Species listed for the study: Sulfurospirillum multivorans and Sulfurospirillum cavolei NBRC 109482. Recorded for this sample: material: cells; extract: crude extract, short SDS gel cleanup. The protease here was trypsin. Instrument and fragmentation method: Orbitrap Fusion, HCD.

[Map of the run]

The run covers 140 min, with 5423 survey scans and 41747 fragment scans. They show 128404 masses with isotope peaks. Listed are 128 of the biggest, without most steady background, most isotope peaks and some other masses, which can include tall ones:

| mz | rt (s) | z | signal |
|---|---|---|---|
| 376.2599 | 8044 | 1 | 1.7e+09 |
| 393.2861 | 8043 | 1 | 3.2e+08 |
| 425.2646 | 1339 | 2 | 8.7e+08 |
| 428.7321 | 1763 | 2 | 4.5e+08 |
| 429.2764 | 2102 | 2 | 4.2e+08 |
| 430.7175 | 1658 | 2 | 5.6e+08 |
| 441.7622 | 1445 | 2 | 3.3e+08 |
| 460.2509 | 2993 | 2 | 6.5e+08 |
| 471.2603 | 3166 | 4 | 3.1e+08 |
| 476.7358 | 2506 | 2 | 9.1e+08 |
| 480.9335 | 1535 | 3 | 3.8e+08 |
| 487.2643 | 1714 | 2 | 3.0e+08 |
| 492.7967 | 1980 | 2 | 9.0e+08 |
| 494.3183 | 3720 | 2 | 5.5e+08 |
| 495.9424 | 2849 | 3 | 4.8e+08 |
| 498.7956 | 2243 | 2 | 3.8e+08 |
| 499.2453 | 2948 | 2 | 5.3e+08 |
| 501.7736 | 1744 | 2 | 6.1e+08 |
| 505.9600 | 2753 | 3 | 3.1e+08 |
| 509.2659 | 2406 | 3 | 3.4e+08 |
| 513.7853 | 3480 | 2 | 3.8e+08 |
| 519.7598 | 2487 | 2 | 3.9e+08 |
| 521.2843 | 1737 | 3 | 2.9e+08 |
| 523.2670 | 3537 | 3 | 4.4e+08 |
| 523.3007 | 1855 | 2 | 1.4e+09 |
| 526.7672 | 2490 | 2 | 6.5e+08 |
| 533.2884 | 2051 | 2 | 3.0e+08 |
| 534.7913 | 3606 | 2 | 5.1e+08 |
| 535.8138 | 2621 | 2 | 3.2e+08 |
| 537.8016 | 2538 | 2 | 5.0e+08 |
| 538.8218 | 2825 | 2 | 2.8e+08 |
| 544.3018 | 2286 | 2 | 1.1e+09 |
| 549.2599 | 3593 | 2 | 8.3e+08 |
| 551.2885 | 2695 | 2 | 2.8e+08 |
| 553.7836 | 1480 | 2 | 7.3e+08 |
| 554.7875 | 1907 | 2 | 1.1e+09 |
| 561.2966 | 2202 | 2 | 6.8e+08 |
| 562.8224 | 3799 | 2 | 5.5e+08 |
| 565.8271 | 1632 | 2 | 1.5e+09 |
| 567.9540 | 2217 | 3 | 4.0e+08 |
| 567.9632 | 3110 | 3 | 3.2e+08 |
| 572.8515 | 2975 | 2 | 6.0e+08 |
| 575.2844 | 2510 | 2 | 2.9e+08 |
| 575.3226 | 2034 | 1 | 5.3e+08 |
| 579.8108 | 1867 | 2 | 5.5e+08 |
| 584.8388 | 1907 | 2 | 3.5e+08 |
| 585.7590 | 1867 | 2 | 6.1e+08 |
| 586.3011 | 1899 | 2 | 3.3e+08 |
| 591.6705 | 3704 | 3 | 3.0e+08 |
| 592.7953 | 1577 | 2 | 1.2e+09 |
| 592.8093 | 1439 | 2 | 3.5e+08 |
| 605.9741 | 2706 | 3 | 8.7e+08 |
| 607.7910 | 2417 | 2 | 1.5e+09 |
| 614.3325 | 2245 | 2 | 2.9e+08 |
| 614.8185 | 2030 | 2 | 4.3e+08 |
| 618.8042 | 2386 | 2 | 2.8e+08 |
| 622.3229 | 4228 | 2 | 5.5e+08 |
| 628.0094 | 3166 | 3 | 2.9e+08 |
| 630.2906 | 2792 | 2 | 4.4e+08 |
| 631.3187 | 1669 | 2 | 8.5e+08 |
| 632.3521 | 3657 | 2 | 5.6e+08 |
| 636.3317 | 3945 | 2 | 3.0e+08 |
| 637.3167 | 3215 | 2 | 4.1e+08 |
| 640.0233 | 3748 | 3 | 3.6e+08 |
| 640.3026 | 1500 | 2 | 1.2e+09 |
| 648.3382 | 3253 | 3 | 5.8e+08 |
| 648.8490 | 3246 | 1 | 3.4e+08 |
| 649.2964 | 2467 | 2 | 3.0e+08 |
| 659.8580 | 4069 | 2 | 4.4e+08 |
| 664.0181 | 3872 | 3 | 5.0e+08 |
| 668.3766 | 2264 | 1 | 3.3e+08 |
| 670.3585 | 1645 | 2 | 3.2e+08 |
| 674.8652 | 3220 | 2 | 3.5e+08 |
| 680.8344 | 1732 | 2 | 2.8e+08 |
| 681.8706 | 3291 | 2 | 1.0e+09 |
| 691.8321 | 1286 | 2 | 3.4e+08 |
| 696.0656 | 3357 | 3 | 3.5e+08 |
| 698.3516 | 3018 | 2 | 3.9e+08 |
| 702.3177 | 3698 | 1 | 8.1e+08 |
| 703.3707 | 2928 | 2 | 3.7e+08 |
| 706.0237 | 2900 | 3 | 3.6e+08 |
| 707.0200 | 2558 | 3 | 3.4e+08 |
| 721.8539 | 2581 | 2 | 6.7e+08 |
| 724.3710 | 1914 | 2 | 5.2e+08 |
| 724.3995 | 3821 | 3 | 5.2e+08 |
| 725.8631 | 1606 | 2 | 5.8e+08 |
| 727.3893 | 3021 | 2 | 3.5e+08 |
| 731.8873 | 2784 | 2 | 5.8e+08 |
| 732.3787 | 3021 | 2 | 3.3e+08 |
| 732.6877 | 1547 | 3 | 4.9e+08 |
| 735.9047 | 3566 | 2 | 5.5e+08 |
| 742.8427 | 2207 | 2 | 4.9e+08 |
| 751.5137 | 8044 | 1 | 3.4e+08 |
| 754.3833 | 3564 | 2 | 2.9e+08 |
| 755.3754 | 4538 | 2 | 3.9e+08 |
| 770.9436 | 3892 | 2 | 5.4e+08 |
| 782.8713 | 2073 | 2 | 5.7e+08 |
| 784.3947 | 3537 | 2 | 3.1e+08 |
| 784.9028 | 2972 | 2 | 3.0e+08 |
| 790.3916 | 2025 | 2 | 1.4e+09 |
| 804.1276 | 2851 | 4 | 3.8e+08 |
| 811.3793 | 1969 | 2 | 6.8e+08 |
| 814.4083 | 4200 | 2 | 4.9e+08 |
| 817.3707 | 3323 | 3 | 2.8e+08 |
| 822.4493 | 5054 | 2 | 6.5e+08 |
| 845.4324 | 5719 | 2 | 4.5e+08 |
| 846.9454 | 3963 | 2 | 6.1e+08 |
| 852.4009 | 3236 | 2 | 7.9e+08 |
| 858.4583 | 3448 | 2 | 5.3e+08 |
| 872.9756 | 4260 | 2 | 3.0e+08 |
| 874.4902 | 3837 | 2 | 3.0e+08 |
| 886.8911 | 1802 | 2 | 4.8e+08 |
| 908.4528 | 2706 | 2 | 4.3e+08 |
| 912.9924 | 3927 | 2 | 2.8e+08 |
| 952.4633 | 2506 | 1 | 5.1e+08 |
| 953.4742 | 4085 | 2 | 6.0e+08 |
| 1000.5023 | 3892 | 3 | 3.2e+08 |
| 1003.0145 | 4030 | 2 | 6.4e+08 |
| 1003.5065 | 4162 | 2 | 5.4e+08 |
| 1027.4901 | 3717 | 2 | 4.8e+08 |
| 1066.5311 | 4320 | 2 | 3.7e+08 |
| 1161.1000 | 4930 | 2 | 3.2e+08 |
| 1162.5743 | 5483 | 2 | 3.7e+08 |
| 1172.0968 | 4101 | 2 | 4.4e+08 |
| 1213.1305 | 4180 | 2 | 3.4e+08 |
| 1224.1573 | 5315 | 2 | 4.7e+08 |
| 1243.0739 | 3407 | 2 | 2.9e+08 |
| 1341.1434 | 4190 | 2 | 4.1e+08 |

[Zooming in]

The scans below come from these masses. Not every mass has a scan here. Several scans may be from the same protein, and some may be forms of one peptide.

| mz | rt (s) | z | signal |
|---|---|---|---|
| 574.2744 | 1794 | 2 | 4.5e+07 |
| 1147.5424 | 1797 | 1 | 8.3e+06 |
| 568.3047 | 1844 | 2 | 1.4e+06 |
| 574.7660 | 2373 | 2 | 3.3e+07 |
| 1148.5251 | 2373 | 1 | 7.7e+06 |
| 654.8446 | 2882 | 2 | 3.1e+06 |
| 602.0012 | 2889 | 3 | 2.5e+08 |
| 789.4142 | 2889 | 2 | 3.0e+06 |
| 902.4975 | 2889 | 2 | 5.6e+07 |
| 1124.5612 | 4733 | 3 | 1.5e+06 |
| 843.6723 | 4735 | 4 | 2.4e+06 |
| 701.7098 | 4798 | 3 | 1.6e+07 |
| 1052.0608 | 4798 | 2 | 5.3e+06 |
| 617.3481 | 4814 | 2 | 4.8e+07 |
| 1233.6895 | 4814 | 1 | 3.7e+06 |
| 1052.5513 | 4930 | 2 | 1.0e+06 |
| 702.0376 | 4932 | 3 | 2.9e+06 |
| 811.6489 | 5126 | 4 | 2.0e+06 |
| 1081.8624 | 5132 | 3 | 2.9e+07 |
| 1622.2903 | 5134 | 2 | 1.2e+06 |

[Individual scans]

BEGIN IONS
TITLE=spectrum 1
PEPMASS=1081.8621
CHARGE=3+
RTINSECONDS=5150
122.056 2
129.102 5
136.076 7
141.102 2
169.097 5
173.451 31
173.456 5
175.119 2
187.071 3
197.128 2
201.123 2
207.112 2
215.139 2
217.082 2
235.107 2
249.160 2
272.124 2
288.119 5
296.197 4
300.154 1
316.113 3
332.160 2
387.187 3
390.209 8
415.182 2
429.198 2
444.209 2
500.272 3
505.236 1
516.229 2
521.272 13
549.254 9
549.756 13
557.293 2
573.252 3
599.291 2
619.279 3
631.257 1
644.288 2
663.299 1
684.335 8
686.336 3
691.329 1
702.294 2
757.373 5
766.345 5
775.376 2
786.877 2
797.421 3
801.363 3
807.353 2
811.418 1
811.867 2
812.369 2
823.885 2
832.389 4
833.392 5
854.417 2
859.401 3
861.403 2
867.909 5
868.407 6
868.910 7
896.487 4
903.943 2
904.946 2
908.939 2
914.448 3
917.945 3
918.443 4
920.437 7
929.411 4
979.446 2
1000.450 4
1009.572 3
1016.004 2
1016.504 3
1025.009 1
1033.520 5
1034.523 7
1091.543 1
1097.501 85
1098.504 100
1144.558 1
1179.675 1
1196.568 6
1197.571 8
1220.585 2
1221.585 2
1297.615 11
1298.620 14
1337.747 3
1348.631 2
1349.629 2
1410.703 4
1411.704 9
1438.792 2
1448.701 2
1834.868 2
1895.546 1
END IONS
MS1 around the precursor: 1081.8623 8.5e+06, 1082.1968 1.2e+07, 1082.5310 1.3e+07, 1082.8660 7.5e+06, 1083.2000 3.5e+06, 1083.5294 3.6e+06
Peptide call: LKEDAEAYLGEEVTDAVITVPAYFNDSQR
How sure: 99%
Fragment matches:
y9+i	1098.50
y9	1097.50
y11+i	1298.62
y11	1297.62
y9²⁺	549.25
y3	390.21
y10+i	1197.57
imm. Y	136.08
b8	920.44
b16²⁺+2i	868.91
b16²⁺+i	868.41
y10	1196.57
b9	1033.52
b7	757.37
b16²⁺	867.91
int(TDA)	288.12
y6	766.35
b15²⁺	832.39
y12	1410.70
y8	1000.45
y7	929.41
b6	686.34
int(VTDA)	387.19
int(EDA)	316.11
b16-NH3²⁺	859.40
y5	619.28
y1	175.12
b12+i	1349.63
int(KEDA)	444.21
b5	557.29
b12	1348.63
int(GEEV)	415.18
int(LGEE)	429.20
int(PAY)	332.16
int(AEA)	272.12
y4	505.24
int(LGE)	300.15

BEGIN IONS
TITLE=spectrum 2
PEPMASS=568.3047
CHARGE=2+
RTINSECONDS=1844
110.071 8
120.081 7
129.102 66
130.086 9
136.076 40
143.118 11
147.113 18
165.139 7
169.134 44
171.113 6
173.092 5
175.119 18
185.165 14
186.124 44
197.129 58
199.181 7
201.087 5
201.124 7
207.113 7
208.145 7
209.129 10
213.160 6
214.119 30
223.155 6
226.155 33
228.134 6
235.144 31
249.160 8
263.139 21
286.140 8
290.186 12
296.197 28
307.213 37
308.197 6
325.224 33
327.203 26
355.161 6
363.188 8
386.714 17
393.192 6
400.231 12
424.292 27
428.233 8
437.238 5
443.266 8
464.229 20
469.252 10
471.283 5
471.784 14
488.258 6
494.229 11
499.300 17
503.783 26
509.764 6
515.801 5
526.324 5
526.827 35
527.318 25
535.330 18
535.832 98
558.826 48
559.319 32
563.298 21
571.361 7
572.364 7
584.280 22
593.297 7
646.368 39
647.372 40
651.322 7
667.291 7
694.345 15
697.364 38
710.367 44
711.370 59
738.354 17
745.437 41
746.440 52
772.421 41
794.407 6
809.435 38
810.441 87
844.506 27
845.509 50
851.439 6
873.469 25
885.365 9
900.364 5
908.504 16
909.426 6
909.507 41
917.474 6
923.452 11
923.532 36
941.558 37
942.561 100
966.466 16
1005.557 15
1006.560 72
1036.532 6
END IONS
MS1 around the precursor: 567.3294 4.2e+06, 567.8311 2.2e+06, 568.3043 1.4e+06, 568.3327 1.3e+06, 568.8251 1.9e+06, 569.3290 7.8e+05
Peptide call: VYTPQEISAK
How sure: 90%
Fragment matches:
y1-H2O	129.10
y7	772.42
imm. Y	136.08
a2	235.14
y8	873.47
b2	263.14
y1	147.11
y7²⁺	386.71
y1-NH3	130.09
y8-H2O²⁺	428.23
y2-NH3	201.12
y9	1036.53
y9-H2O²⁺	509.76
y8²⁺	437.24
Looks chimeric with: AVDLSYGQQR [z=2] - b2 171.11, y1 175.12, b3 286.14, y4 488.26, y5 651.32, y6 738.35, y7 851.44, y8 966.47

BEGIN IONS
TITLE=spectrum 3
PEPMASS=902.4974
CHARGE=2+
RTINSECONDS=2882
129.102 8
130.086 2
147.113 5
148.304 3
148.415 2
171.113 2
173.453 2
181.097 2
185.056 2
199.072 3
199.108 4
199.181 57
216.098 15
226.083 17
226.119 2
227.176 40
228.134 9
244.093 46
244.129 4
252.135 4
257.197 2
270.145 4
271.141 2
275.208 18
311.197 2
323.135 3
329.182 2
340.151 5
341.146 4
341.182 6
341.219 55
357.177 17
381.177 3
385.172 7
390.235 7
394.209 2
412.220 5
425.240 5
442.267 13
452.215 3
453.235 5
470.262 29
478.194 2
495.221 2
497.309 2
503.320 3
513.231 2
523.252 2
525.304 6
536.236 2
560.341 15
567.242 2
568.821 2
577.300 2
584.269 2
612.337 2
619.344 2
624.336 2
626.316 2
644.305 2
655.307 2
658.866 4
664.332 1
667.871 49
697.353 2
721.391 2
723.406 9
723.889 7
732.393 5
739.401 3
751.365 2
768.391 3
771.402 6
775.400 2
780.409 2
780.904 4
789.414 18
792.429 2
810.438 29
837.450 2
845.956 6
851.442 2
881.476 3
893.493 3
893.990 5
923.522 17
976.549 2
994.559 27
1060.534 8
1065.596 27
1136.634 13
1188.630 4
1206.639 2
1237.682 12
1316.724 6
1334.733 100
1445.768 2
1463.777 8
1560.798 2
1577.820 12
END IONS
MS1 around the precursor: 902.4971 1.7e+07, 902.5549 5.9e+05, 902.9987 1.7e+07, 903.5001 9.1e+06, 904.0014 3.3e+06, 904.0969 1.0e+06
Peptide call: IINEPTAAALSYGLDKK
How sure: 99%
Fragment matches:
y13	1334.73
a2	199.18
b3	341.22
y13²⁺	667.87
int(NE)	244.09
b2	227.18
b8	810.44
b4	470.26
b10	994.56
y10	1065.60
y15²⁺	789.41
y2	275.21
int(NE-H2O)	226.08
y8	923.52
int(INE)	357.18
int(NE-CO)	216.10
y5	560.34
y11	1136.63
a4	442.27
y12	1237.68
y15	1577.82
y6	723.41
int(IN)	228.13
y1-H2O	129.10
y14	1463.78
y3	390.24
y16²⁺	845.96
y13-H2O	1316.72
int(PTAAAL)	525.30
int(PTAA)	341.18
b4-NH3	453.24
y14²⁺	732.39
int(PTAAA)	412.22
parent-NH3²⁺	893.99
y1	147.11
int(NEP)	341.15
int(PTA)	270.15
int(PT)	199.11
y15-NH3²⁺	780.90
y13-H2O²⁺	658.87
int(PTA-H2O)	252.14
int(DK)	244.13
b7	739.40
b9	881.48
parent-H2O²⁺	893.49
y4	503.32
int(NEP-H2O)	323.14
int(GL)	171.11
y12²⁺	619.34
y15-H2O²⁺	780.41
b8-H2O	792.43
y14-H2O	1445.77
y16-NH3²⁺	837.45
int(PT-H2O)	181.10
b7-H2O	721.39
y11²⁺	568.82
y2-H2O	257.20
y1-NH3	130.09
b10-H2O	976.55
y15-NH3	1560.80

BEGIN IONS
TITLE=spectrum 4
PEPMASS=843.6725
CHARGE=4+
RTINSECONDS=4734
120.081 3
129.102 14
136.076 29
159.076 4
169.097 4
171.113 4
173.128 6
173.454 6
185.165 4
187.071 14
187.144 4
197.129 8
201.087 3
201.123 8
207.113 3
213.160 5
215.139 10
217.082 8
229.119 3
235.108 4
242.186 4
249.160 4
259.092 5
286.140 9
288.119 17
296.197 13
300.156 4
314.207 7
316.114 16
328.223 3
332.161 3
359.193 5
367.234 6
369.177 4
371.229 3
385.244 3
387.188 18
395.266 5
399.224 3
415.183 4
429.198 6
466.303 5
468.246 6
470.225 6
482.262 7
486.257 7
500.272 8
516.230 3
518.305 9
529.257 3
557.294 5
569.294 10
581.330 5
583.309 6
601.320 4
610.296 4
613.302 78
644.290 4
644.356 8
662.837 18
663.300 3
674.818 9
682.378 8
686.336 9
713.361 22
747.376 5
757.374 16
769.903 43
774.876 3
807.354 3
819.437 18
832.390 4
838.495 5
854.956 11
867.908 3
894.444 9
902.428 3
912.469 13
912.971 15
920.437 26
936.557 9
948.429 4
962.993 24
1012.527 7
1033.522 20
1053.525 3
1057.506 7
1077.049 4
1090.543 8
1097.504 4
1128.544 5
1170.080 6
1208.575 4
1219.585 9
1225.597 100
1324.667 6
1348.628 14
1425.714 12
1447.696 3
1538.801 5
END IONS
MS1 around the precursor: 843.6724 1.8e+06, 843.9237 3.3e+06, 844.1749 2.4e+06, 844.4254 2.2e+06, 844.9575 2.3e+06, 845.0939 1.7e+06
Compared with scan 1, the neutral mass is about 128.10 Da heavier. Recurring here: scan 1's b5, b6, b7, b8, b9, b12, b15²⁺ and b16²⁺. Shifted by that mass: scan 1's y3 to 518.31 (y4 here), y5 to 747.38 (y6 here), y6 to 894.44 (y7 here), y7 to 1057.51 (y8 here), y8 to 1128.54 (y9 here).
Peptide call: LKEDAEAYLGEEVTDAVITVPAYFNDSQRK
How sure: 99%
Fragment matches:
y10	1225.60
y10²⁺	613.30
y13²⁺	769.90
imm. Y	136.08
b8	920.44
y17²⁺	962.99
y12²⁺	713.36
b9	1033.52
y14²⁺	819.44
y11²⁺	662.84
int(VTDA)	387.19
int(TDA)	288.12
int(EDA)	316.11
b7	757.37
y16²⁺+i	912.97
y1-H2O	129.10
int(DA)	187.07
b12	1348.63
int(VIT-H2O)	296.20
y16²⁺	912.47
y12	1425.71
y15²⁺	854.96
int(IT)	215.14
b6	686.34
b12²⁺	674.82
y7	894.44
b11	1219.59
y4	518.31
int(DAV)	286.14
b10	1090.54
int(VT)	201.12
int(VP)	197.13
int(TD)	217.08
y8	1057.51
y18²⁺	1012.53
int(VIT)	314.21
b4	486.26
y11	1324.67
int(VT-CO)	173.13
b4-H2O	468.25
y21²⁺	1170.08
int(LGEE)	429.20
y6	747.38
b5	557.29
int(EE)	259.09
int(VI)	213.16
y9	1128.54
y13	1538.80
int(LG)	171.11
int(IT-CO)	187.14
int(LGE)	300.16
b15²⁺	832.39
int(PA)	169.10
b2	242.19
int(VI-CO)	185.17
b11²⁺	610.30
int(AY)	235.11
int(GEEV)	415.18
int(DA-CO)	159.08
y19²⁺	1077.05
y10-NH3	1208.58
imm. F	120.08
int(AE)	201.09
b13	1447.70
int(PAY)	332.16
int(EV)	229.12
y8²⁺	529.26
int(AVIT)	385.24
b3	371.23
int(AY-CO)	207.11
int(DAVI)	399.22
b8-H2O	902.43
b16²⁺	867.91
b14²⁺	774.88

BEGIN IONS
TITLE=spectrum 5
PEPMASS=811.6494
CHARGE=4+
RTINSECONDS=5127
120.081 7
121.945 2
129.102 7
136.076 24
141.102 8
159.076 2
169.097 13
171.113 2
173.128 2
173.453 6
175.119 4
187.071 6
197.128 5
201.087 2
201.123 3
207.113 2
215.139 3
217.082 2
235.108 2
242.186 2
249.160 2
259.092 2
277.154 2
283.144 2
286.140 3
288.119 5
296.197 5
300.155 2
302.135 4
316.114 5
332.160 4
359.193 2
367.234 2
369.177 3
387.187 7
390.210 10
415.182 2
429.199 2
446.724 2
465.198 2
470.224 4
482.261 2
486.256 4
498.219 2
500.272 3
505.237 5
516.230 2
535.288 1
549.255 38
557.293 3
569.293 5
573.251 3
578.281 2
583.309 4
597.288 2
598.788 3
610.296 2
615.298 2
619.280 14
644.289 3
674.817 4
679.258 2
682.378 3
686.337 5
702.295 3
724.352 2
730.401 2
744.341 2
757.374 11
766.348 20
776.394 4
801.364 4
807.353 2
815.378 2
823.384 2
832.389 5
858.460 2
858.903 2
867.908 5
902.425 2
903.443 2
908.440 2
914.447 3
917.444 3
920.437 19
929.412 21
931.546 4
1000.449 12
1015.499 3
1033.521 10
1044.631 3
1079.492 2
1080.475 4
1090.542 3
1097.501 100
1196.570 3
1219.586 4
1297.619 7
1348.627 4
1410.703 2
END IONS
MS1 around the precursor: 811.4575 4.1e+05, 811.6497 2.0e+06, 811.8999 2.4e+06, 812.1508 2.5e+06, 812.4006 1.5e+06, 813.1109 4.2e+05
The same neutral mass as scan 1, in a different charge state and at about the same time. Shared peaks include scan 1's y6, y7, y8, y9, y9²⁺, y10, y11 and y12.
Peptide call: LKEDAEAYLGEEVTDAVITVPAYFNDSQR
How sure: 99%
Fragment matches:
y9	1097.50
y9²⁺	549.26
imm. Y	136.08
y7	929.41
y6	766.35
b8	920.44
y5	619.28
int(PA)	169.10
y8	1000.45
b7	757.37
y3	390.21
b9	1033.52
int(PA-CO)	141.10
int(VTDA)	387.19
y11	1297.62
imm. F	120.08
int(DA)	187.07
b16²⁺	867.91
b6	686.34
int(EDA)	316.11
b15²⁺	832.39
int(VP)	197.13
y4	505.24
int(TDA)	288.12
b12	1348.63
int(PAY)	332.16
y9-NH3	1080.48
y1	175.12
b11	1219.59
b4	486.26
b12²⁺	674.82
y10	1196.57
b10	1090.54
int(DAV)	286.14
b17²⁺	917.44
int(VT)	201.12
int(IT)	215.14
b5	557.29
y10²⁺	598.79
int(VT-CO)	173.13
b2	242.19
int(AY)	235.11
b16-H2O²⁺	858.90
int(LG)	171.11
int(LGEE)	429.20
y12	1410.70
int(AE)	201.09
int(LGE)	300.16
int(DA-CO)	159.08
int(YL-CO)	249.16
int(GEEV)	415.18
int(TD)	217.08
b15-H2O²⁺	823.38
int(EE)	259.09
int(YL)	277.15
int(AY-CO)	207.11
b11²⁺	610.30
y9-H2O	1079.49
b8-H2O	902.43
b13²⁺	724.35
b17-H2O²⁺	908.44
Looks chimeric with: SDVYILSTIEAVALK [z=2] - b3 302.14, b4 465.20, b5 578.28, y9 931.55, y10 1044.63

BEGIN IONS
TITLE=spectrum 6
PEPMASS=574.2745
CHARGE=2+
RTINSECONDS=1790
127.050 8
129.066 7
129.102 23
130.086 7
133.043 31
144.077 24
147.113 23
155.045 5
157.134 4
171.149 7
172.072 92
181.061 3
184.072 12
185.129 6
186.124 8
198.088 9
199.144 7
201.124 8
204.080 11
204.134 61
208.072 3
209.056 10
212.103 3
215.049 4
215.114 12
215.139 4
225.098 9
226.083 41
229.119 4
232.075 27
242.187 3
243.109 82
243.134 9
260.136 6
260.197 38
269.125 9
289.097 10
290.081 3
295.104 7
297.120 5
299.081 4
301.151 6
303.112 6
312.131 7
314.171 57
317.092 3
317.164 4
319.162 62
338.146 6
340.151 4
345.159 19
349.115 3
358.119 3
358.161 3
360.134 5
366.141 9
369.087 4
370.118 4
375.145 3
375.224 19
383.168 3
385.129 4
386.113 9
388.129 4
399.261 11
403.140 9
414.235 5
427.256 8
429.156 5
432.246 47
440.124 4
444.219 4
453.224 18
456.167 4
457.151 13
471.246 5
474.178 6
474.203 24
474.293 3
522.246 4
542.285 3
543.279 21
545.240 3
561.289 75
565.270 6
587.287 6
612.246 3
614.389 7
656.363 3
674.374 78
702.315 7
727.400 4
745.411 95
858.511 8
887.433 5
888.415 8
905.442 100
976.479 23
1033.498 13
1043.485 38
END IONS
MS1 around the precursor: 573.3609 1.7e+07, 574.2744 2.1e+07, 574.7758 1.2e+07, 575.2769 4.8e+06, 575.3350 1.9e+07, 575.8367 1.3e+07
Peptide call: NGAC(+57.02)AIEIDGK
How sure: 99%
Fragment matches:
y8	905.44
y7	745.41
b2	172.07
b3	243.11
y6	674.37
y5	561.29
y3	319.16
y2	204.13
int(AIE)	314.17
y4	432.25
b3-NH3	226.08
imm. C(cam)	133.04
int(AC(+57.02))	232.08
int(C(+57.02)AIE)	474.20
a2	144.08
y1-H2O	129.10
y1	147.11
y9	976.48
y5-H2O	543.28
int(C(+57.02)AI)	345.16
y8²⁺	453.22
b5-NH3	457.15
y10	1033.50
a3	215.11
int(AC(+57.02)-CO)	204.08
int(GAC(+57.02))	289.10
int(IE)	243.13
b3-H2O	225.10
b4-NH3	386.11
b4	403.14
int(ID-CO)	201.12
int(AIEI)	427.26
y8-NH3	888.42
y2-H2O	186.12
y1-NH3	130.09
int(GA)	129.07
y3-H2O	301.15
b5	474.18
int(AI)	185.13
parent-H2O²⁺	565.27
int(AC(+57.02)A)	303.11
int(GAC(+57.02)A)	360.13
int(IEID)	471.25
y8-H2O	887.43
b2-NH3	155.05
y4-H2O	414.24
int(ID)	229.12
y8-H2O²⁺	444.22
int(IE-CO)	215.14
b5-H2O	456.17
y7-H2O	727.40
int(EID-H2O)	340.15
int(AI-CO)	157.13
b4-H2O	385.13
int(EID)	358.16
a4	375.15
y6-H2O	656.36

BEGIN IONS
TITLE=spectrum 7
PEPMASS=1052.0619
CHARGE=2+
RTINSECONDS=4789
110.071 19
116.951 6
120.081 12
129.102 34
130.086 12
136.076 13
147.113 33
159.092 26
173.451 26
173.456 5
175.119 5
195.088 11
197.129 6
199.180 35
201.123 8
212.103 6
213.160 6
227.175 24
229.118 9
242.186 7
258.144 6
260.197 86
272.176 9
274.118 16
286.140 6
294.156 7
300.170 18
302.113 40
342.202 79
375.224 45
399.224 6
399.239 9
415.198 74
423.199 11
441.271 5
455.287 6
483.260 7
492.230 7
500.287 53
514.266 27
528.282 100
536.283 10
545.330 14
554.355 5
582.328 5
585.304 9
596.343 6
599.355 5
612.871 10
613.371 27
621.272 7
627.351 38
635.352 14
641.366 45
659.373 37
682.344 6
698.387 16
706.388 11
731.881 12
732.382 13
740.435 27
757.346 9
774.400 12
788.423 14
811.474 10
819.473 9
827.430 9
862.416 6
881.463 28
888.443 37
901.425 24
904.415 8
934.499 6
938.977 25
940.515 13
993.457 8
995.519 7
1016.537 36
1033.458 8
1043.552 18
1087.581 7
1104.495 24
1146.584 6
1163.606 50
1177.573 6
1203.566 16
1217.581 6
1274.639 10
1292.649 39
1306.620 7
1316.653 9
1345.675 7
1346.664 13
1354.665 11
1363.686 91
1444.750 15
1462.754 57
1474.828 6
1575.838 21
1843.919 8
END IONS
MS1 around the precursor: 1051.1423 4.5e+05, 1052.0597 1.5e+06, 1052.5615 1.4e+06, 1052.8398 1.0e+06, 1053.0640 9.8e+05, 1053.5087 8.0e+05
Peptide call: LIDWLVAEFKNDNGIDLK
How sure: 99%
Fragment matches:
b4	528.28
y12	1363.69
y2	260.20
b3	342.20
int(IDW)	415.20
y13	1462.75
a4	500.29
y10	1163.61
y3	375.22
b5	641.37
int(DW)	302.11
y11	1292.65
y8	888.44
y6	659.37
y9	1016.54
a2	199.18
y1-H2O	129.10
y1	147.11
y15²⁺	881.46
int(DWLV)	514.27
b6	740.44
a5	613.37
imm. W	159.09
y16²⁺	938.98
b2	227.18
y14	1575.84
int(WL)	300.17
parent-NH3²⁺	1043.55
int(DW-CO)	274.12
b12	1444.75
y14²⁺	788.42
y5	545.33
b8	940.52
y12-NH3	1346.66
y13²⁺+i	732.38
y13²⁺	731.88
imm. F	120.08
y7	774.40
y1-NH3	130.09
b7	811.47
y11-H2O	1274.64
int(WLV)	399.24
int(WL-CO)	272.18
int(ID)	229.12
b16	1843.92
int(ID-CO)	201.12
y17²⁺	995.52
y12-H2O	1345.68
y2-H2O	242.19
b9	1087.58
int(LV)	213.16
y10-NH3	1146.58
int(GID)	286.14
y12²⁺	682.34
int(GIDL)	399.22

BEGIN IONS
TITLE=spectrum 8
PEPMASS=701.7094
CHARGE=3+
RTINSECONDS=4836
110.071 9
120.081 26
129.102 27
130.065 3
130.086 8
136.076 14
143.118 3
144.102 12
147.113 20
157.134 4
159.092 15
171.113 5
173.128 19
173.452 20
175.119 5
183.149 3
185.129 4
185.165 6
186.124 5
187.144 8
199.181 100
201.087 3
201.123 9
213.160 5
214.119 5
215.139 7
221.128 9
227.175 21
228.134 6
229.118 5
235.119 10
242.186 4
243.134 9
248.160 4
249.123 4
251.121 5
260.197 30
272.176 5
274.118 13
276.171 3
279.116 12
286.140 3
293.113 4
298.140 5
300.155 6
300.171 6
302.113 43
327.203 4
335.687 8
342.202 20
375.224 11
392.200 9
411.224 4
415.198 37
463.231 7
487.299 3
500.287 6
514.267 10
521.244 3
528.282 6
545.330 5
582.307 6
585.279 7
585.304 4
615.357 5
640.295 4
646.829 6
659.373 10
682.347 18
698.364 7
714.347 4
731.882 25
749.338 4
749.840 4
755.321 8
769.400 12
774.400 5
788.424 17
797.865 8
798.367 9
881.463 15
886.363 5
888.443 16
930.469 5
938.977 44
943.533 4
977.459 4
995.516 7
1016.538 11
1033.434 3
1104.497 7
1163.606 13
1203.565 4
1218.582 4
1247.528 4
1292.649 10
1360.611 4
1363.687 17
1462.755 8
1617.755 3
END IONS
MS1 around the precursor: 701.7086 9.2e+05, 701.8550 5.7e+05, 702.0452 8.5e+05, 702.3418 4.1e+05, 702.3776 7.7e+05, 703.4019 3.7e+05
The same neutral mass as scan 7, in a different charge state. Shared peaks include that scan's y12, y12²⁺, y13, y13²⁺, y14²⁺, y15²⁺, y16²⁺ and y17²⁺.
Peptide call: LIDWLVAEFKNDNGIDLK
How sure: 99%
Fragment matches:
a2	199.18
y16²⁺	938.98
int(DW)	302.11
int(IDW)	415.20
y2	260.20
y1-H2O	129.10
imm. F	120.08
y13²⁺	731.88
b2	227.18
b3	342.20
y1	147.11
y12²⁺	682.35
y12	1363.69
y14²⁺	788.42
y8	888.44
imm. W	159.09
y15²⁺	881.46
y10	1163.61
int(DW-CO)	274.12
y3	375.22
y9	1016.54
int(DWLV)	514.27
y11	1292.65
y6	659.37
int(ID-CO)	201.12
y1-NH3	130.09
y13	1462.76
y17²⁺	995.52
b4	528.28
a4	500.29
int(LV-CO)	185.17
int(VAE)	300.16
int(WL)	300.17
y11²⁺	646.83
y10²⁺	582.31
int(VA)	171.11
int(WL-CO)	272.18
int(LV)	213.16
y16-NH3²⁺	930.47
y7	774.40
y5	545.33
int(ID)	229.12
y2-H2O	242.19
int(GID)	286.14
int(VA-CO)	143.12
int(AE)	201.09
int(FK)	276.17

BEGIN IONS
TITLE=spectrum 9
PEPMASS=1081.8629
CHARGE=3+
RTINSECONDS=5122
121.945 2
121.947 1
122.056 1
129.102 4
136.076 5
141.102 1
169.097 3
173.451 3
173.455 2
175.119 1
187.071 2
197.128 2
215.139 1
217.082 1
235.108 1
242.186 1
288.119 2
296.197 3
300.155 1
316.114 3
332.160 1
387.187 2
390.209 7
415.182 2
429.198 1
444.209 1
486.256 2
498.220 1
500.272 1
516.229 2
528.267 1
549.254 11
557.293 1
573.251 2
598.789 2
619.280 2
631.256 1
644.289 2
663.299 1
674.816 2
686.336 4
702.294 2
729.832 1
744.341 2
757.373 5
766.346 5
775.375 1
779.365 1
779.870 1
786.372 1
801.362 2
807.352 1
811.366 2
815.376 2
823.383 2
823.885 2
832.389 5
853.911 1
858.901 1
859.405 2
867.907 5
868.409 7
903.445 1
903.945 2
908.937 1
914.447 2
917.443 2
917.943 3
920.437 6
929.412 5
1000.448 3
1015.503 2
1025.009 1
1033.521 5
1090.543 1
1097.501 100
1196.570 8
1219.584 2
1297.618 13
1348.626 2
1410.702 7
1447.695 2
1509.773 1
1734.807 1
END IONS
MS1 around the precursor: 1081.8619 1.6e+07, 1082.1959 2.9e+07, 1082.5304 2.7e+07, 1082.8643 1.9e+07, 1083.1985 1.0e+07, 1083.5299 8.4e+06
The same neutral mass as scan 5, in a different charge state and at about the same time. Shared peaks include scan 5's y7, y8, y9, y9²⁺, y10, y10²⁺, y11 and y12.
Peptide call: LKEDAEAYLGEEVTDAVITVPAYFNDSQR
How sure: 99%
Fragment matches:
y9	1097.50
y11	1297.62
y9²⁺	549.25
y10	1196.57
b16²⁺+i	868.41
y3	390.21
y12	1410.70
b8	920.44
b16²⁺	867.91
b9	1033.52
b7	757.37
y7	929.41
b15²⁺	832.39
y6	766.35
imm. Y	136.08
b6	686.34
int(PA)	169.10
y8	1000.45
b17²⁺+i	917.94
int(EDA)	316.11
int(TDA)	288.12
int(VTDA)	387.19
b12	1348.63
b17²⁺	917.44
b11	1219.58
int(DA)	187.07
y5	619.28
b9-H2O	1015.50
b15-H2O²⁺+i	823.89
b16-H2O²⁺+i	859.41
int(VP)	197.13
b4	486.26
y10²⁺	598.79
b12²⁺	674.82
int(GEEV)	415.18
b13	1447.70
b15-H2O²⁺	823.38
int(LGEE)	429.20
b5	557.29
int(PAY)	332.16
int(PA-CO)	141.10
b16-H2O²⁺	858.90
y1	175.12
b10	1090.54
y13	1509.77
b2	242.19
int(IT)	215.14
int(TD)	217.08
int(AY)	235.11
int(LGE)	300.16
b16	1734.81
int(KEDA)	444.21

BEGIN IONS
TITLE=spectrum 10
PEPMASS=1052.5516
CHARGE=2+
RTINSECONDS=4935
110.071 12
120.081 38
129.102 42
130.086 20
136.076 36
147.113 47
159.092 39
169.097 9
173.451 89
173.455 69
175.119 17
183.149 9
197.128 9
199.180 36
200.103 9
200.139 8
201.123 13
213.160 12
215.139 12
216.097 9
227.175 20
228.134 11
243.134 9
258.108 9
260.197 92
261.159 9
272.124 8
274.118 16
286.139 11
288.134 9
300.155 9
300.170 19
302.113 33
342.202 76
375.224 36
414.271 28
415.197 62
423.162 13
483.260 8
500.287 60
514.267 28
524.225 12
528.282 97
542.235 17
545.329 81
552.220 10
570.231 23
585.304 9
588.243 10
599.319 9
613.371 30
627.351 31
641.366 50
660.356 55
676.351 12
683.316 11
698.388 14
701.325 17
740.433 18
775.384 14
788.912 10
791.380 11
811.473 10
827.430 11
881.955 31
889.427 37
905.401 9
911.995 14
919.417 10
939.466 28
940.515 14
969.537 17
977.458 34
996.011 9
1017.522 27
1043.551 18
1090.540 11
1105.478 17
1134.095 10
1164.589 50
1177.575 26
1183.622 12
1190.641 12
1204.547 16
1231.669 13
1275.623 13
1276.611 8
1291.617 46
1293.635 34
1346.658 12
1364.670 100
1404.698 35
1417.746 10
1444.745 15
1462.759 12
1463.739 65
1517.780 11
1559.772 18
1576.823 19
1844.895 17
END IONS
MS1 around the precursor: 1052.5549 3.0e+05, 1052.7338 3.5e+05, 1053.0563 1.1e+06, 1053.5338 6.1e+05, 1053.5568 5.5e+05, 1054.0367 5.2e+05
Against scan 7, the neutral mass is about 0.98 Da heavier. The peaks in common include scan 7's b6, b7, b8, b12, y1, y2, y3 and y5. Shifted by that mass: scan 7's b16 to 1844.90, y6 to 660.36, y7 to 775.38, y8 to 889.43, y9 to 1017.52.
Peptide call: LIDWLVAEFKNDN(+0.98)GIDLK
How sure: 99%
Fragment matches:
y12	1364.67
b4	528.28
y2	260.20
y5	545.33
b3	342.20
y13	1463.74
int(IDW)	415.20
a4	500.29
y6	660.36
b5	641.37
y10	1164.59
y1	147.11
y1-H2O	129.10
imm. W	159.09
imm. F	120.08
y8	889.43
y3	375.22
a2	199.18
y11	1293.64
int(DW)	302.11
y15²⁺	881.96
a5	613.37
int(DWLV)	514.27
y16²⁺	939.47
y9	1017.52
b2	227.18
y1-NH3	130.09
int(WL)	300.17
y14	1576.82
b13	1559.77
b6	740.43
parent-H2O²⁺	1043.55
b16	1844.90
int(DW-CO)	274.12
b12	1444.75
y7	775.38
b8	940.52
y11-H2O	1275.62
y12-H2O	1346.66
int(LV)	213.16
int(N(+0.98)GI)	286.14
b7	811.47
y14²⁺	788.91
int(VAE)	300.16
y17²⁺	996.01
y11-NH3	1276.61

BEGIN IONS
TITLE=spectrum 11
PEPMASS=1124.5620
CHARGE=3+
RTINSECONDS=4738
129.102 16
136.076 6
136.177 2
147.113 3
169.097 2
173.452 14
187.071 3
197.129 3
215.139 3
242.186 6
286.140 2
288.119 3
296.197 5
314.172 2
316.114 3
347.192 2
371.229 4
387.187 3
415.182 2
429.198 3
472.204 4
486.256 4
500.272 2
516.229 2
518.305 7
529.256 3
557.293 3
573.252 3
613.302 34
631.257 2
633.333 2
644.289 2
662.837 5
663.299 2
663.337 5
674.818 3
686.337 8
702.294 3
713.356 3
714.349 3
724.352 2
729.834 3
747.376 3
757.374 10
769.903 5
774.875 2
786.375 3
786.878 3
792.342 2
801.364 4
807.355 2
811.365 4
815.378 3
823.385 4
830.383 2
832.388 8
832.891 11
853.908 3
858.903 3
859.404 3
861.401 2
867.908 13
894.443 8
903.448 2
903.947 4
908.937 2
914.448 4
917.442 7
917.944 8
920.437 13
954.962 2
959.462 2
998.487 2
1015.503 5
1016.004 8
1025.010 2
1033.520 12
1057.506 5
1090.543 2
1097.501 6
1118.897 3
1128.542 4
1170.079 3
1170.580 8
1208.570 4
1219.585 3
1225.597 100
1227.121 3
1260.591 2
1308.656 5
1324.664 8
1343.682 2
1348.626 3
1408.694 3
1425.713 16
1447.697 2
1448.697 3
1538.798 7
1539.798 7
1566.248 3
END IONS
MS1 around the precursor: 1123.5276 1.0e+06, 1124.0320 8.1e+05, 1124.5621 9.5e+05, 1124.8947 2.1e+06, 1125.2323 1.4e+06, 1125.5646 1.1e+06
The same neutral mass as scan 4, at another charge and at about the same time. Shared peaks include scan 4's y10²⁺, y11, y11²⁺, y12, y12²⁺, y13, y13²⁺ and y21²⁺.
Peptide call: LKEDAEAYLGEEVTDAVITVPAYFNDSQRK
How sure: 99%
Fragment matches:
y10	1225.60
y10²⁺	613.30
y12	1425.71
y1-H2O	129.10
b8	920.44
b16²⁺	867.91
b9	1033.52
b15²⁺+i	832.89
b7	757.37
b17²⁺+i	917.94
y11	1324.66
b19-NH3²⁺	1016.00
b15²⁺	832.39
y7	894.44
b6	686.34
y21²⁺+i	1170.58
y13+i	1539.80
y4	518.31
y13	1538.80
b17²⁺	917.44
b2	242.19
imm. Y	136.08
y11²⁺+i	663.34
b9-H2O	1015.50
y11²⁺	662.84
y13²⁺	769.90
y8	1057.51
y9	1128.54
b4	486.26
y10-NH3	1208.57
b15-H2O²⁺	823.39
b3	371.23
int(EDA)	316.11
b16-H2O²⁺+i	859.40
int(VTDA)	387.19
y12²⁺	713.36
b12	1348.63
y21²⁺	1170.08
int(TDA)	288.12
b5	557.29
b12²⁺	674.82
int(DA)	187.07
int(IT)	215.14
int(VP)	197.13
int(LGEE)	429.20
y6	747.38
y1	147.11
b11	1219.59
b13+i	1448.70
b16-H2O²⁺	858.90
y8²⁺	529.26
y12-NH3	1408.69
int(PA)	169.10
b10	1090.54
int(DAV)	286.14
b13	1447.70
y24²⁺	1343.68
b17-NH3²⁺	908.94
b13²⁺	724.35
int(GEEV)	415.18
y5	633.33
b14²⁺	774.88

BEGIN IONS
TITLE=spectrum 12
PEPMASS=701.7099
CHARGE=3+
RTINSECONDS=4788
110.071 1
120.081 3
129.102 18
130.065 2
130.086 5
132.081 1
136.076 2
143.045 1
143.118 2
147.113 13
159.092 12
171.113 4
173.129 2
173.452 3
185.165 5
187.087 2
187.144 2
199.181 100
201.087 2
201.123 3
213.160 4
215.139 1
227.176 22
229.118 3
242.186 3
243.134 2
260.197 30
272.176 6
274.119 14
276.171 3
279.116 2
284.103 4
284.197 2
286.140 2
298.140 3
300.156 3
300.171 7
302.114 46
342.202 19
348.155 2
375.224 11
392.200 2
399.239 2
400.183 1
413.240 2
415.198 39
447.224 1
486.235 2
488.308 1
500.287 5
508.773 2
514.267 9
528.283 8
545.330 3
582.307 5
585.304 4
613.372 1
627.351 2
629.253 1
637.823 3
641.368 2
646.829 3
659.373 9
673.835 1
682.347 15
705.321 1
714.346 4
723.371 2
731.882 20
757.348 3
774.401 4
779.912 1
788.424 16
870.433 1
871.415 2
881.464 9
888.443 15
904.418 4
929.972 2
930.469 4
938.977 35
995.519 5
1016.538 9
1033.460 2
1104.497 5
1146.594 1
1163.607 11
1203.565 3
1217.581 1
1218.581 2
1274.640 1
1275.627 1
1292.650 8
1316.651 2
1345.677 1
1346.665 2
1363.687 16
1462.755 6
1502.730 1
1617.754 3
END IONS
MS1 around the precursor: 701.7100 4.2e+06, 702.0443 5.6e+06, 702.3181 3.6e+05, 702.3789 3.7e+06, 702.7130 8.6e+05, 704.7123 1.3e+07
Same neutral mass as scan 7, at another charge and at about the same time. The peaks in common include scan 7's y12, y12²⁺, y13, y13²⁺, y14²⁺, y15²⁺, y16²⁺ and y17²⁺.
Peptide call: LIDWLVAEFKNDNGIDLK
How sure: 99%
Fragment matches:
a2	199.18
int(DW)	302.11
int(IDW)	415.20
y16²⁺	938.98
y2	260.20
b2	227.18
y13²⁺	731.88
b3	342.20
y1-H2O	129.10
y12	1363.69
y14²⁺	788.42
y8	888.44
y12²⁺	682.35
int(DW-CO)	274.12
y1	147.11
imm. W	159.09
y10	1163.61
y3	375.22
y6	659.37
int(DWLV)	514.27
y15²⁺	881.46
y9	1016.54
b4	528.28
y11	1292.65
int(WL)	300.17
y13	1462.76
int(WL-CO)	272.18
a4	500.29
y17²⁺	995.52
y10²⁺	582.31
y1-NH3	130.09
int(LV-CO)	185.17
int(LV)	213.16
y7	774.40
int(VA)	171.11
y16-NH3²⁺	930.47
y5	545.33
int(FK)	276.17
int(VAE)	300.16
imm. F	120.08
int(ID)	229.12
y2-H2O	242.19
y11-H2O²⁺	637.82
y11²⁺	646.83
int(ID-CO)	201.12
int(AE)	201.09
int(LVA)	284.20
int(GID)	286.14
y12-NH3	1346.67
int(WLV)	399.24
y13-NH3²⁺	723.37
int(LVAE)	413.24
int(VA-CO)	143.12
y9²⁺	508.77
y16-H2O²⁺	929.97
y8-NH3	871.42
b5	641.37
int(AEF)	348.16
y11-H2O	1274.64
y12-NH3²⁺	673.84
y4	488.31
int(VAEF)	447.22
y11-NH3	1275.63
y8-H2O	870.43
int(DNGI)	400.18
y12-H2O	1345.68
a5	613.37

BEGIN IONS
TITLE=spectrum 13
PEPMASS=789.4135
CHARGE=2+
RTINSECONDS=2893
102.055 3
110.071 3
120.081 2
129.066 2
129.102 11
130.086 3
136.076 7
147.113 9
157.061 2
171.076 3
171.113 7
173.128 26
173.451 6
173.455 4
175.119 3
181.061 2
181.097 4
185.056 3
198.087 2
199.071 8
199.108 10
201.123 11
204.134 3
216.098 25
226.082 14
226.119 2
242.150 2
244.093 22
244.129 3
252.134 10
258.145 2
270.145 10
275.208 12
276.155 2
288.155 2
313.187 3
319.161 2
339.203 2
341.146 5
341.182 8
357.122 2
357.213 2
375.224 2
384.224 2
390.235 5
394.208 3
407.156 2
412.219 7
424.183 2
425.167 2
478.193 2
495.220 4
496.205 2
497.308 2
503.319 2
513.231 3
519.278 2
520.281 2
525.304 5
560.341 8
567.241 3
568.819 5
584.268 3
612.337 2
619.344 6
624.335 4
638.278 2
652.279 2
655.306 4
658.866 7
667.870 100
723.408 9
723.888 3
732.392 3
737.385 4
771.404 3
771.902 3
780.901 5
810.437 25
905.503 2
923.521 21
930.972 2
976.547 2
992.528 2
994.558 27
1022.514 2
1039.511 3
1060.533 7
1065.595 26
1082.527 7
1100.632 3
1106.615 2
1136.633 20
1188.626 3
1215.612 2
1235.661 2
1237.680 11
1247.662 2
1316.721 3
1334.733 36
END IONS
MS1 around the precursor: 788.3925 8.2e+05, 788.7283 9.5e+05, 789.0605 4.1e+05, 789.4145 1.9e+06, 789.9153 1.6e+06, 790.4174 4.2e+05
Relative to scan 3, the neutral mass is about 226.17 Da lighter. The two peak together, so the shorter may have broken off the longer in the ion source. The peaks in common include scan 3's y10, y11, y11²⁺, y12, y12²⁺, y13, y13²⁺ and y14²⁺. Moved by the same mass: that scan's b4 to 244.09 (b2 here), b7 to 513.23 (b5 here), b8 to 584.27 (b6 here), b9 to 655.31 (b7 here).
Peptide call: NEPTAAALSYGLDKK
How sure: 99%
Fragment matches:
y13²⁺	667.87
y13	1334.73
y9	994.56
y10	1065.60
int(LS-CO)	173.13
a2	216.10
y7	810.44
b2	244.09
y8	923.52
y11	1136.63
b2-H2O	226.08
y2	275.21
y12	1237.68
int(LS)	201.12
y1-H2O	129.10
int(PT)	199.11
int(PTA)	270.15
int(PTA-H2O)	252.13
y1	147.11
y6	723.41
int(PTAA)	341.18
y5	560.34
int(PTAAA)	412.22
imm. Y	136.08
int(GL)	171.11
y13-H2O²⁺	658.87
y12²⁺	619.34
parent-NH3²⁺	780.90
b3	341.15
y11²⁺	568.82
y3	390.24
int(PTAAAL)	525.30
int(PT-H2O)	181.10
b7	655.31
b5-H2O	495.22
int(DK)	244.13
b6	584.27
y13-H2O	1316.72
y1-NH3	130.09
imm. E	102.06
b5	513.23
b6-NH3	567.24
y14²⁺	732.39
b4-H2O	424.18
b4-NH3	425.17
int(LDK)	357.21
b7-NH3	638.28
b5-NH3	496.21
y9-H2O	976.55
y8-H2O	905.50
y4	503.32

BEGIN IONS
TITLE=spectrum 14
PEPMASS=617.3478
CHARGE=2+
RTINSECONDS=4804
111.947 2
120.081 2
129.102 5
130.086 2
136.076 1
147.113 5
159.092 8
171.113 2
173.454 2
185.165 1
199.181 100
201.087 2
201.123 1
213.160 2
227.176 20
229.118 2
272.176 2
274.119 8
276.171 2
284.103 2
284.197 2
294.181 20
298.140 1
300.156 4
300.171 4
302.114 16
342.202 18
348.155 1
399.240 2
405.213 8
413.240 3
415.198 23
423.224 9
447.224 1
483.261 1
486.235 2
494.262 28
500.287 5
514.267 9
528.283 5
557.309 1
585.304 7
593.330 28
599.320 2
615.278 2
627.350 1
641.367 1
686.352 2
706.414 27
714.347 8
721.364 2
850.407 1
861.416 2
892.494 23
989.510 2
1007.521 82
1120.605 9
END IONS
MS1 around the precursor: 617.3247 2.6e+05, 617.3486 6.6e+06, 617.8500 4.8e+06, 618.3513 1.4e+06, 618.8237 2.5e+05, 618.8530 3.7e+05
Compared with scan 8, this peptide measures about 869.43 Da lighter. Shared peaks include scan 8's b2, b3, b4 and y1. Moved by the same mass: that scan's y10 to 294.18 (y2 here), y11 to 423.22 (y3 here), y12 to 494.26 (y4 here), y13 to 593.33 (y5 here).
Peptide call: LIDWLVAEFK
How sure: 99%
Fragment matches:
a2	199.18
y8	1007.52
y4	494.26
y5	593.33
y6	706.41
y7	892.49
int(IDW)	415.20
b2	227.18
y2	294.18
b3	342.20
int(DW)	302.11
y9	1120.61
int(DWLV)	514.27
y3	423.22
imm. W	159.09
int(DW-CO)	274.12
y3-H2O	405.21
y1	147.11
b4	528.28
a4	500.29
y1-H2O	129.10
int(VAE)	300.16
int(WL)	300.17
int(LVAE)	413.24
int(ID)	229.12
int(AE)	201.09
int(WLV)	399.24
y8-H2O	989.51
y2-H2O	276.17
int(VA)	171.11
y1-NH3	130.09
imm. F	120.08
int(LV)	213.16
int(WL-CO)	272.18
int(LVA)	284.20
int(AEF)	348.16
int(ID-CO)	201.12
int(VAEF)	447.22
int(LV-CO)	185.17
b5	641.37

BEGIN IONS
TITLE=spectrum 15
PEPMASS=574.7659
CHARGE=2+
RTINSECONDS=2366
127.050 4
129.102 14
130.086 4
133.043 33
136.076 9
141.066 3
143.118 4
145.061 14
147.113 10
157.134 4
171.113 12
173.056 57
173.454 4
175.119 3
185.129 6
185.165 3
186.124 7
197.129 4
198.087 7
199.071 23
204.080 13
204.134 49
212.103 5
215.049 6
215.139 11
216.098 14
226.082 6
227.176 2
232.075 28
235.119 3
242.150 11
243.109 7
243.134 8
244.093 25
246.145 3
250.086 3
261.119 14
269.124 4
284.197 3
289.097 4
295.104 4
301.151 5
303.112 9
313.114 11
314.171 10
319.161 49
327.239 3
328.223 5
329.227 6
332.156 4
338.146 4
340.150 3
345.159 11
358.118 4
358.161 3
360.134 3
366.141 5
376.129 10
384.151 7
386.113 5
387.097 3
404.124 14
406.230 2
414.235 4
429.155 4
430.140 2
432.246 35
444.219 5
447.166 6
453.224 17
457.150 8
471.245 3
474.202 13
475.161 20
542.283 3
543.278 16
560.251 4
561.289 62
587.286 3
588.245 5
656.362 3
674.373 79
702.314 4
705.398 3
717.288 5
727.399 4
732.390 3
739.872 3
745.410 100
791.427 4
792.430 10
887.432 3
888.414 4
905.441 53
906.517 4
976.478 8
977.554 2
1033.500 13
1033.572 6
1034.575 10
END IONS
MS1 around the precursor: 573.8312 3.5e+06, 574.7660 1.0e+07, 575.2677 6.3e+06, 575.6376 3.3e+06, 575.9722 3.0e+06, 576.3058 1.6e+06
Against scan 6, this peptide measures about 0.98 Da heavier. The peaks in common include scan 6's y4, y5, y6, y7, y8, y8²⁺, y9 and y10. Shifted by that mass: that scan's b2 to 173.06, b3 to 244.09, b4 to 404.12, b5 to 475.16.
Peptide call: N(+0.98)GAC(+57.02)AIEIDGK
How sure: 99%
Fragment matches:
y7	745.41
y6	674.37
y5	561.29
b2	173.06
y8	905.44
y3	319.16
y2	204.13
y4	432.25
imm. C(cam)	133.04
int(AC(+57.02))	232.08
b3	244.09
b5	475.16
y8²⁺	453.22
y5-H2O	543.28
y1-H2O	129.10
b4	404.12
a2	145.06
a3	216.10
int(C(+57.02)AIE)	474.20
int(AC(+57.02)-CO)	204.08
y10	1033.50
int(IE-CO)	215.14
int(C(+57.02)AI)	345.16
int(AIE)	314.17
y1	147.11
a4	376.13
int(AC(+57.02)A)	303.11
int(IE)	243.13
y9	976.48
b5-H2O	457.15
y2-H2O	186.12
int(AI)	185.13
a5	447.17
b3-H2O	226.08
b6	588.25
y8-H2O²⁺	444.22
y3-H2O	301.15
b4-H2O	386.11
b7	717.29
y4-H2O	414.24
y7-H2O	727.40
int(AI-CO)	157.13
y8-NH3	888.41
y1-NH3	130.09
a6	560.25
int(GAC(+57.02))	289.10
int(EID-H2O)	340.15
int(IEID)	471.25
int(EID)	358.16
y8-H2O	887.43
y6-H2O	656.36
b4-NH3	387.10
int(GAC(+57.02)A)	360.13

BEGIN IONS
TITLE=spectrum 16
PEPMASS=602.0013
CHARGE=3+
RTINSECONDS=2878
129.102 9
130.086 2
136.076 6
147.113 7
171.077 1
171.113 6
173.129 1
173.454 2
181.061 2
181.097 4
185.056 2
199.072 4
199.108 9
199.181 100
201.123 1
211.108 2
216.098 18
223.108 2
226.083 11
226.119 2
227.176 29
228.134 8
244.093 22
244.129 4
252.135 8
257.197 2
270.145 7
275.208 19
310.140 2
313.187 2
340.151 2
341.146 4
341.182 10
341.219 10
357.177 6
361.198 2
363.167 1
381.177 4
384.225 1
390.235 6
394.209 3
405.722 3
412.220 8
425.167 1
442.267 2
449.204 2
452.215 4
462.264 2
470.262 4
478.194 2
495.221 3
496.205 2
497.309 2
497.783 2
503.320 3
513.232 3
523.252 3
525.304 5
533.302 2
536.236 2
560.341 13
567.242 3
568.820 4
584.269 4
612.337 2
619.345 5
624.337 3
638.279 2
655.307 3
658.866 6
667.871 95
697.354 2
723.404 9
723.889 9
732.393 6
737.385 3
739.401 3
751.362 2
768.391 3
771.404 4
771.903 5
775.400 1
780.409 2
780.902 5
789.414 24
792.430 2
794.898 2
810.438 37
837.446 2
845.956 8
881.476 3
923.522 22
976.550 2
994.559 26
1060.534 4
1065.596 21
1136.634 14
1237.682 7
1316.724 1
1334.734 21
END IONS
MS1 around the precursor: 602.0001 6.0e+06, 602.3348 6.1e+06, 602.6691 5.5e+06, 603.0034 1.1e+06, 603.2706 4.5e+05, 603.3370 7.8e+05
Same neutral mass as scan 3, in a different charge state and at about the same time. Recurring here: scan 3's y11²⁺, y12, y12²⁺, y13, y13²⁺, y14²⁺, y15²⁺ and y16²⁺.
Peptide call: IINEPTAAALSYGLDKK
How sure: 99%
Fragment matches:
a2	199.18
y13²⁺	667.87
b8	810.44
b2	227.18
b10	994.56
y15²⁺	789.41
int(NE)	244.09
y8	923.52
y13	1334.73
y10	1065.60
y2	275.21
int(NE-CO)	216.10
y11	1136.63
y5	560.34
int(NE-H2O)	226.08
int(PTAA)	341.18
b3	341.22
y6	723.40
int(PT)	199.11
y1-H2O	129.10
int(PTA-H2O)	252.14
int(PTAAA)	412.22
int(IN)	228.13
y16²⁺	845.96
y12	1237.68
int(PTA)	270.15
y1	147.11
y3	390.24
y13-H2O²⁺	658.87
y14²⁺	732.39
int(GL)	171.11
imm. Y	136.08
int(INE)	357.18
y12²⁺	619.35
y15-NH3²⁺	780.90
int(PTAAAL)	525.30
int(DK)	244.13
y11²⁺	568.82
int(PT-H2O)	181.10
int(NEP)	341.15
b4	470.26
y7²⁺	405.72
b9	881.48
b7	739.40
y4	503.32
y1-NH3	130.09
y10²⁺	533.30
b8-H2O	792.43
y9²⁺	497.78
y2-H2O	257.20
int(YGLD)	449.20
y8²⁺	462.26
y16-NH3²⁺	837.45
a4	442.27
y15-H2O²⁺	780.41
b10-H2O	976.55
int(LS)	201.12
y13-H2O	1316.72
int(LS-CO)	173.13

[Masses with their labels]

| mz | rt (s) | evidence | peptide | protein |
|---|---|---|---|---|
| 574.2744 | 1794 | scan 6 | NGAC(+57.02)AIEIDGK | dnaK |
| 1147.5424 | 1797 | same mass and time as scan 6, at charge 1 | NGAC(+57.02)AIEIDGK | dnaK |
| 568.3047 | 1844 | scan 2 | VYTPQEISAK | dnaK |
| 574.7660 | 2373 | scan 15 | N(+0.98)GAC(+57.02)AIEIDGK | dnaK |
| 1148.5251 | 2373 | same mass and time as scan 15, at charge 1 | N(+0.98)GAC(+57.02)AIEIDGK | dnaK |
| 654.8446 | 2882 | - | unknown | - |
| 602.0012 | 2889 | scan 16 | IINEPTAAALSYGLDKK | dnaK |
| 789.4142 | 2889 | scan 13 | NEPTAAALSYGLDKK | dnaK |
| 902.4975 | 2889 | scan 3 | IINEPTAAALSYGLDKK | dnaK |
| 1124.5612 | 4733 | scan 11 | LKEDAEAYLGEEVTDAVITVPAYFNDSQRK | dnaK |
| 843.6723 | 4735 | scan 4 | LKEDAEAYLGEEVTDAVITVPAYFNDSQRK | dnaK |
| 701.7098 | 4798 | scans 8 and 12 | LIDWLVAEFKNDNGIDLK | dnaK |
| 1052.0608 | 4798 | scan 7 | LIDWLVAEFKNDNGIDLK | dnaK |
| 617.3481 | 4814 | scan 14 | LIDWLVAEFK | dnaK |
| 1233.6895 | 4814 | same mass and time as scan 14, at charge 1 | LIDWLVAEFK | dnaK |
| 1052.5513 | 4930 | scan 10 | LIDWLVAEFKNDN(+0.98)GIDLK | dnaK |
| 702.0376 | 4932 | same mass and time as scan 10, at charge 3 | LIDWLVAEFKNDN(+0.98)GIDLK | dnaK |
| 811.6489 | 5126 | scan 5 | LKEDAEAYLGEEVTDAVITVPAYFNDSQR | dnaK |
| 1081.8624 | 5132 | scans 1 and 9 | LKEDAEAYLGEEVTDAVITVPAYFNDSQR | dnaK |
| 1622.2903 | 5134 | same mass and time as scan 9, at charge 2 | LKEDAEAYLGEEVTDAVITVPAYFNDSQR | dnaK |

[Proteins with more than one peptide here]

- Scans 1, 2, 3, 4, 5, 6, 7, 8, 9, 10, 11, 12, 13, 14, 15 and 16: 8 peptides of Chaperone protein DnaK (dnaK, A0AA86AMD5). These scans cover residues 97-117, 122-151, 167-183 and 230-247 of its 628 residues.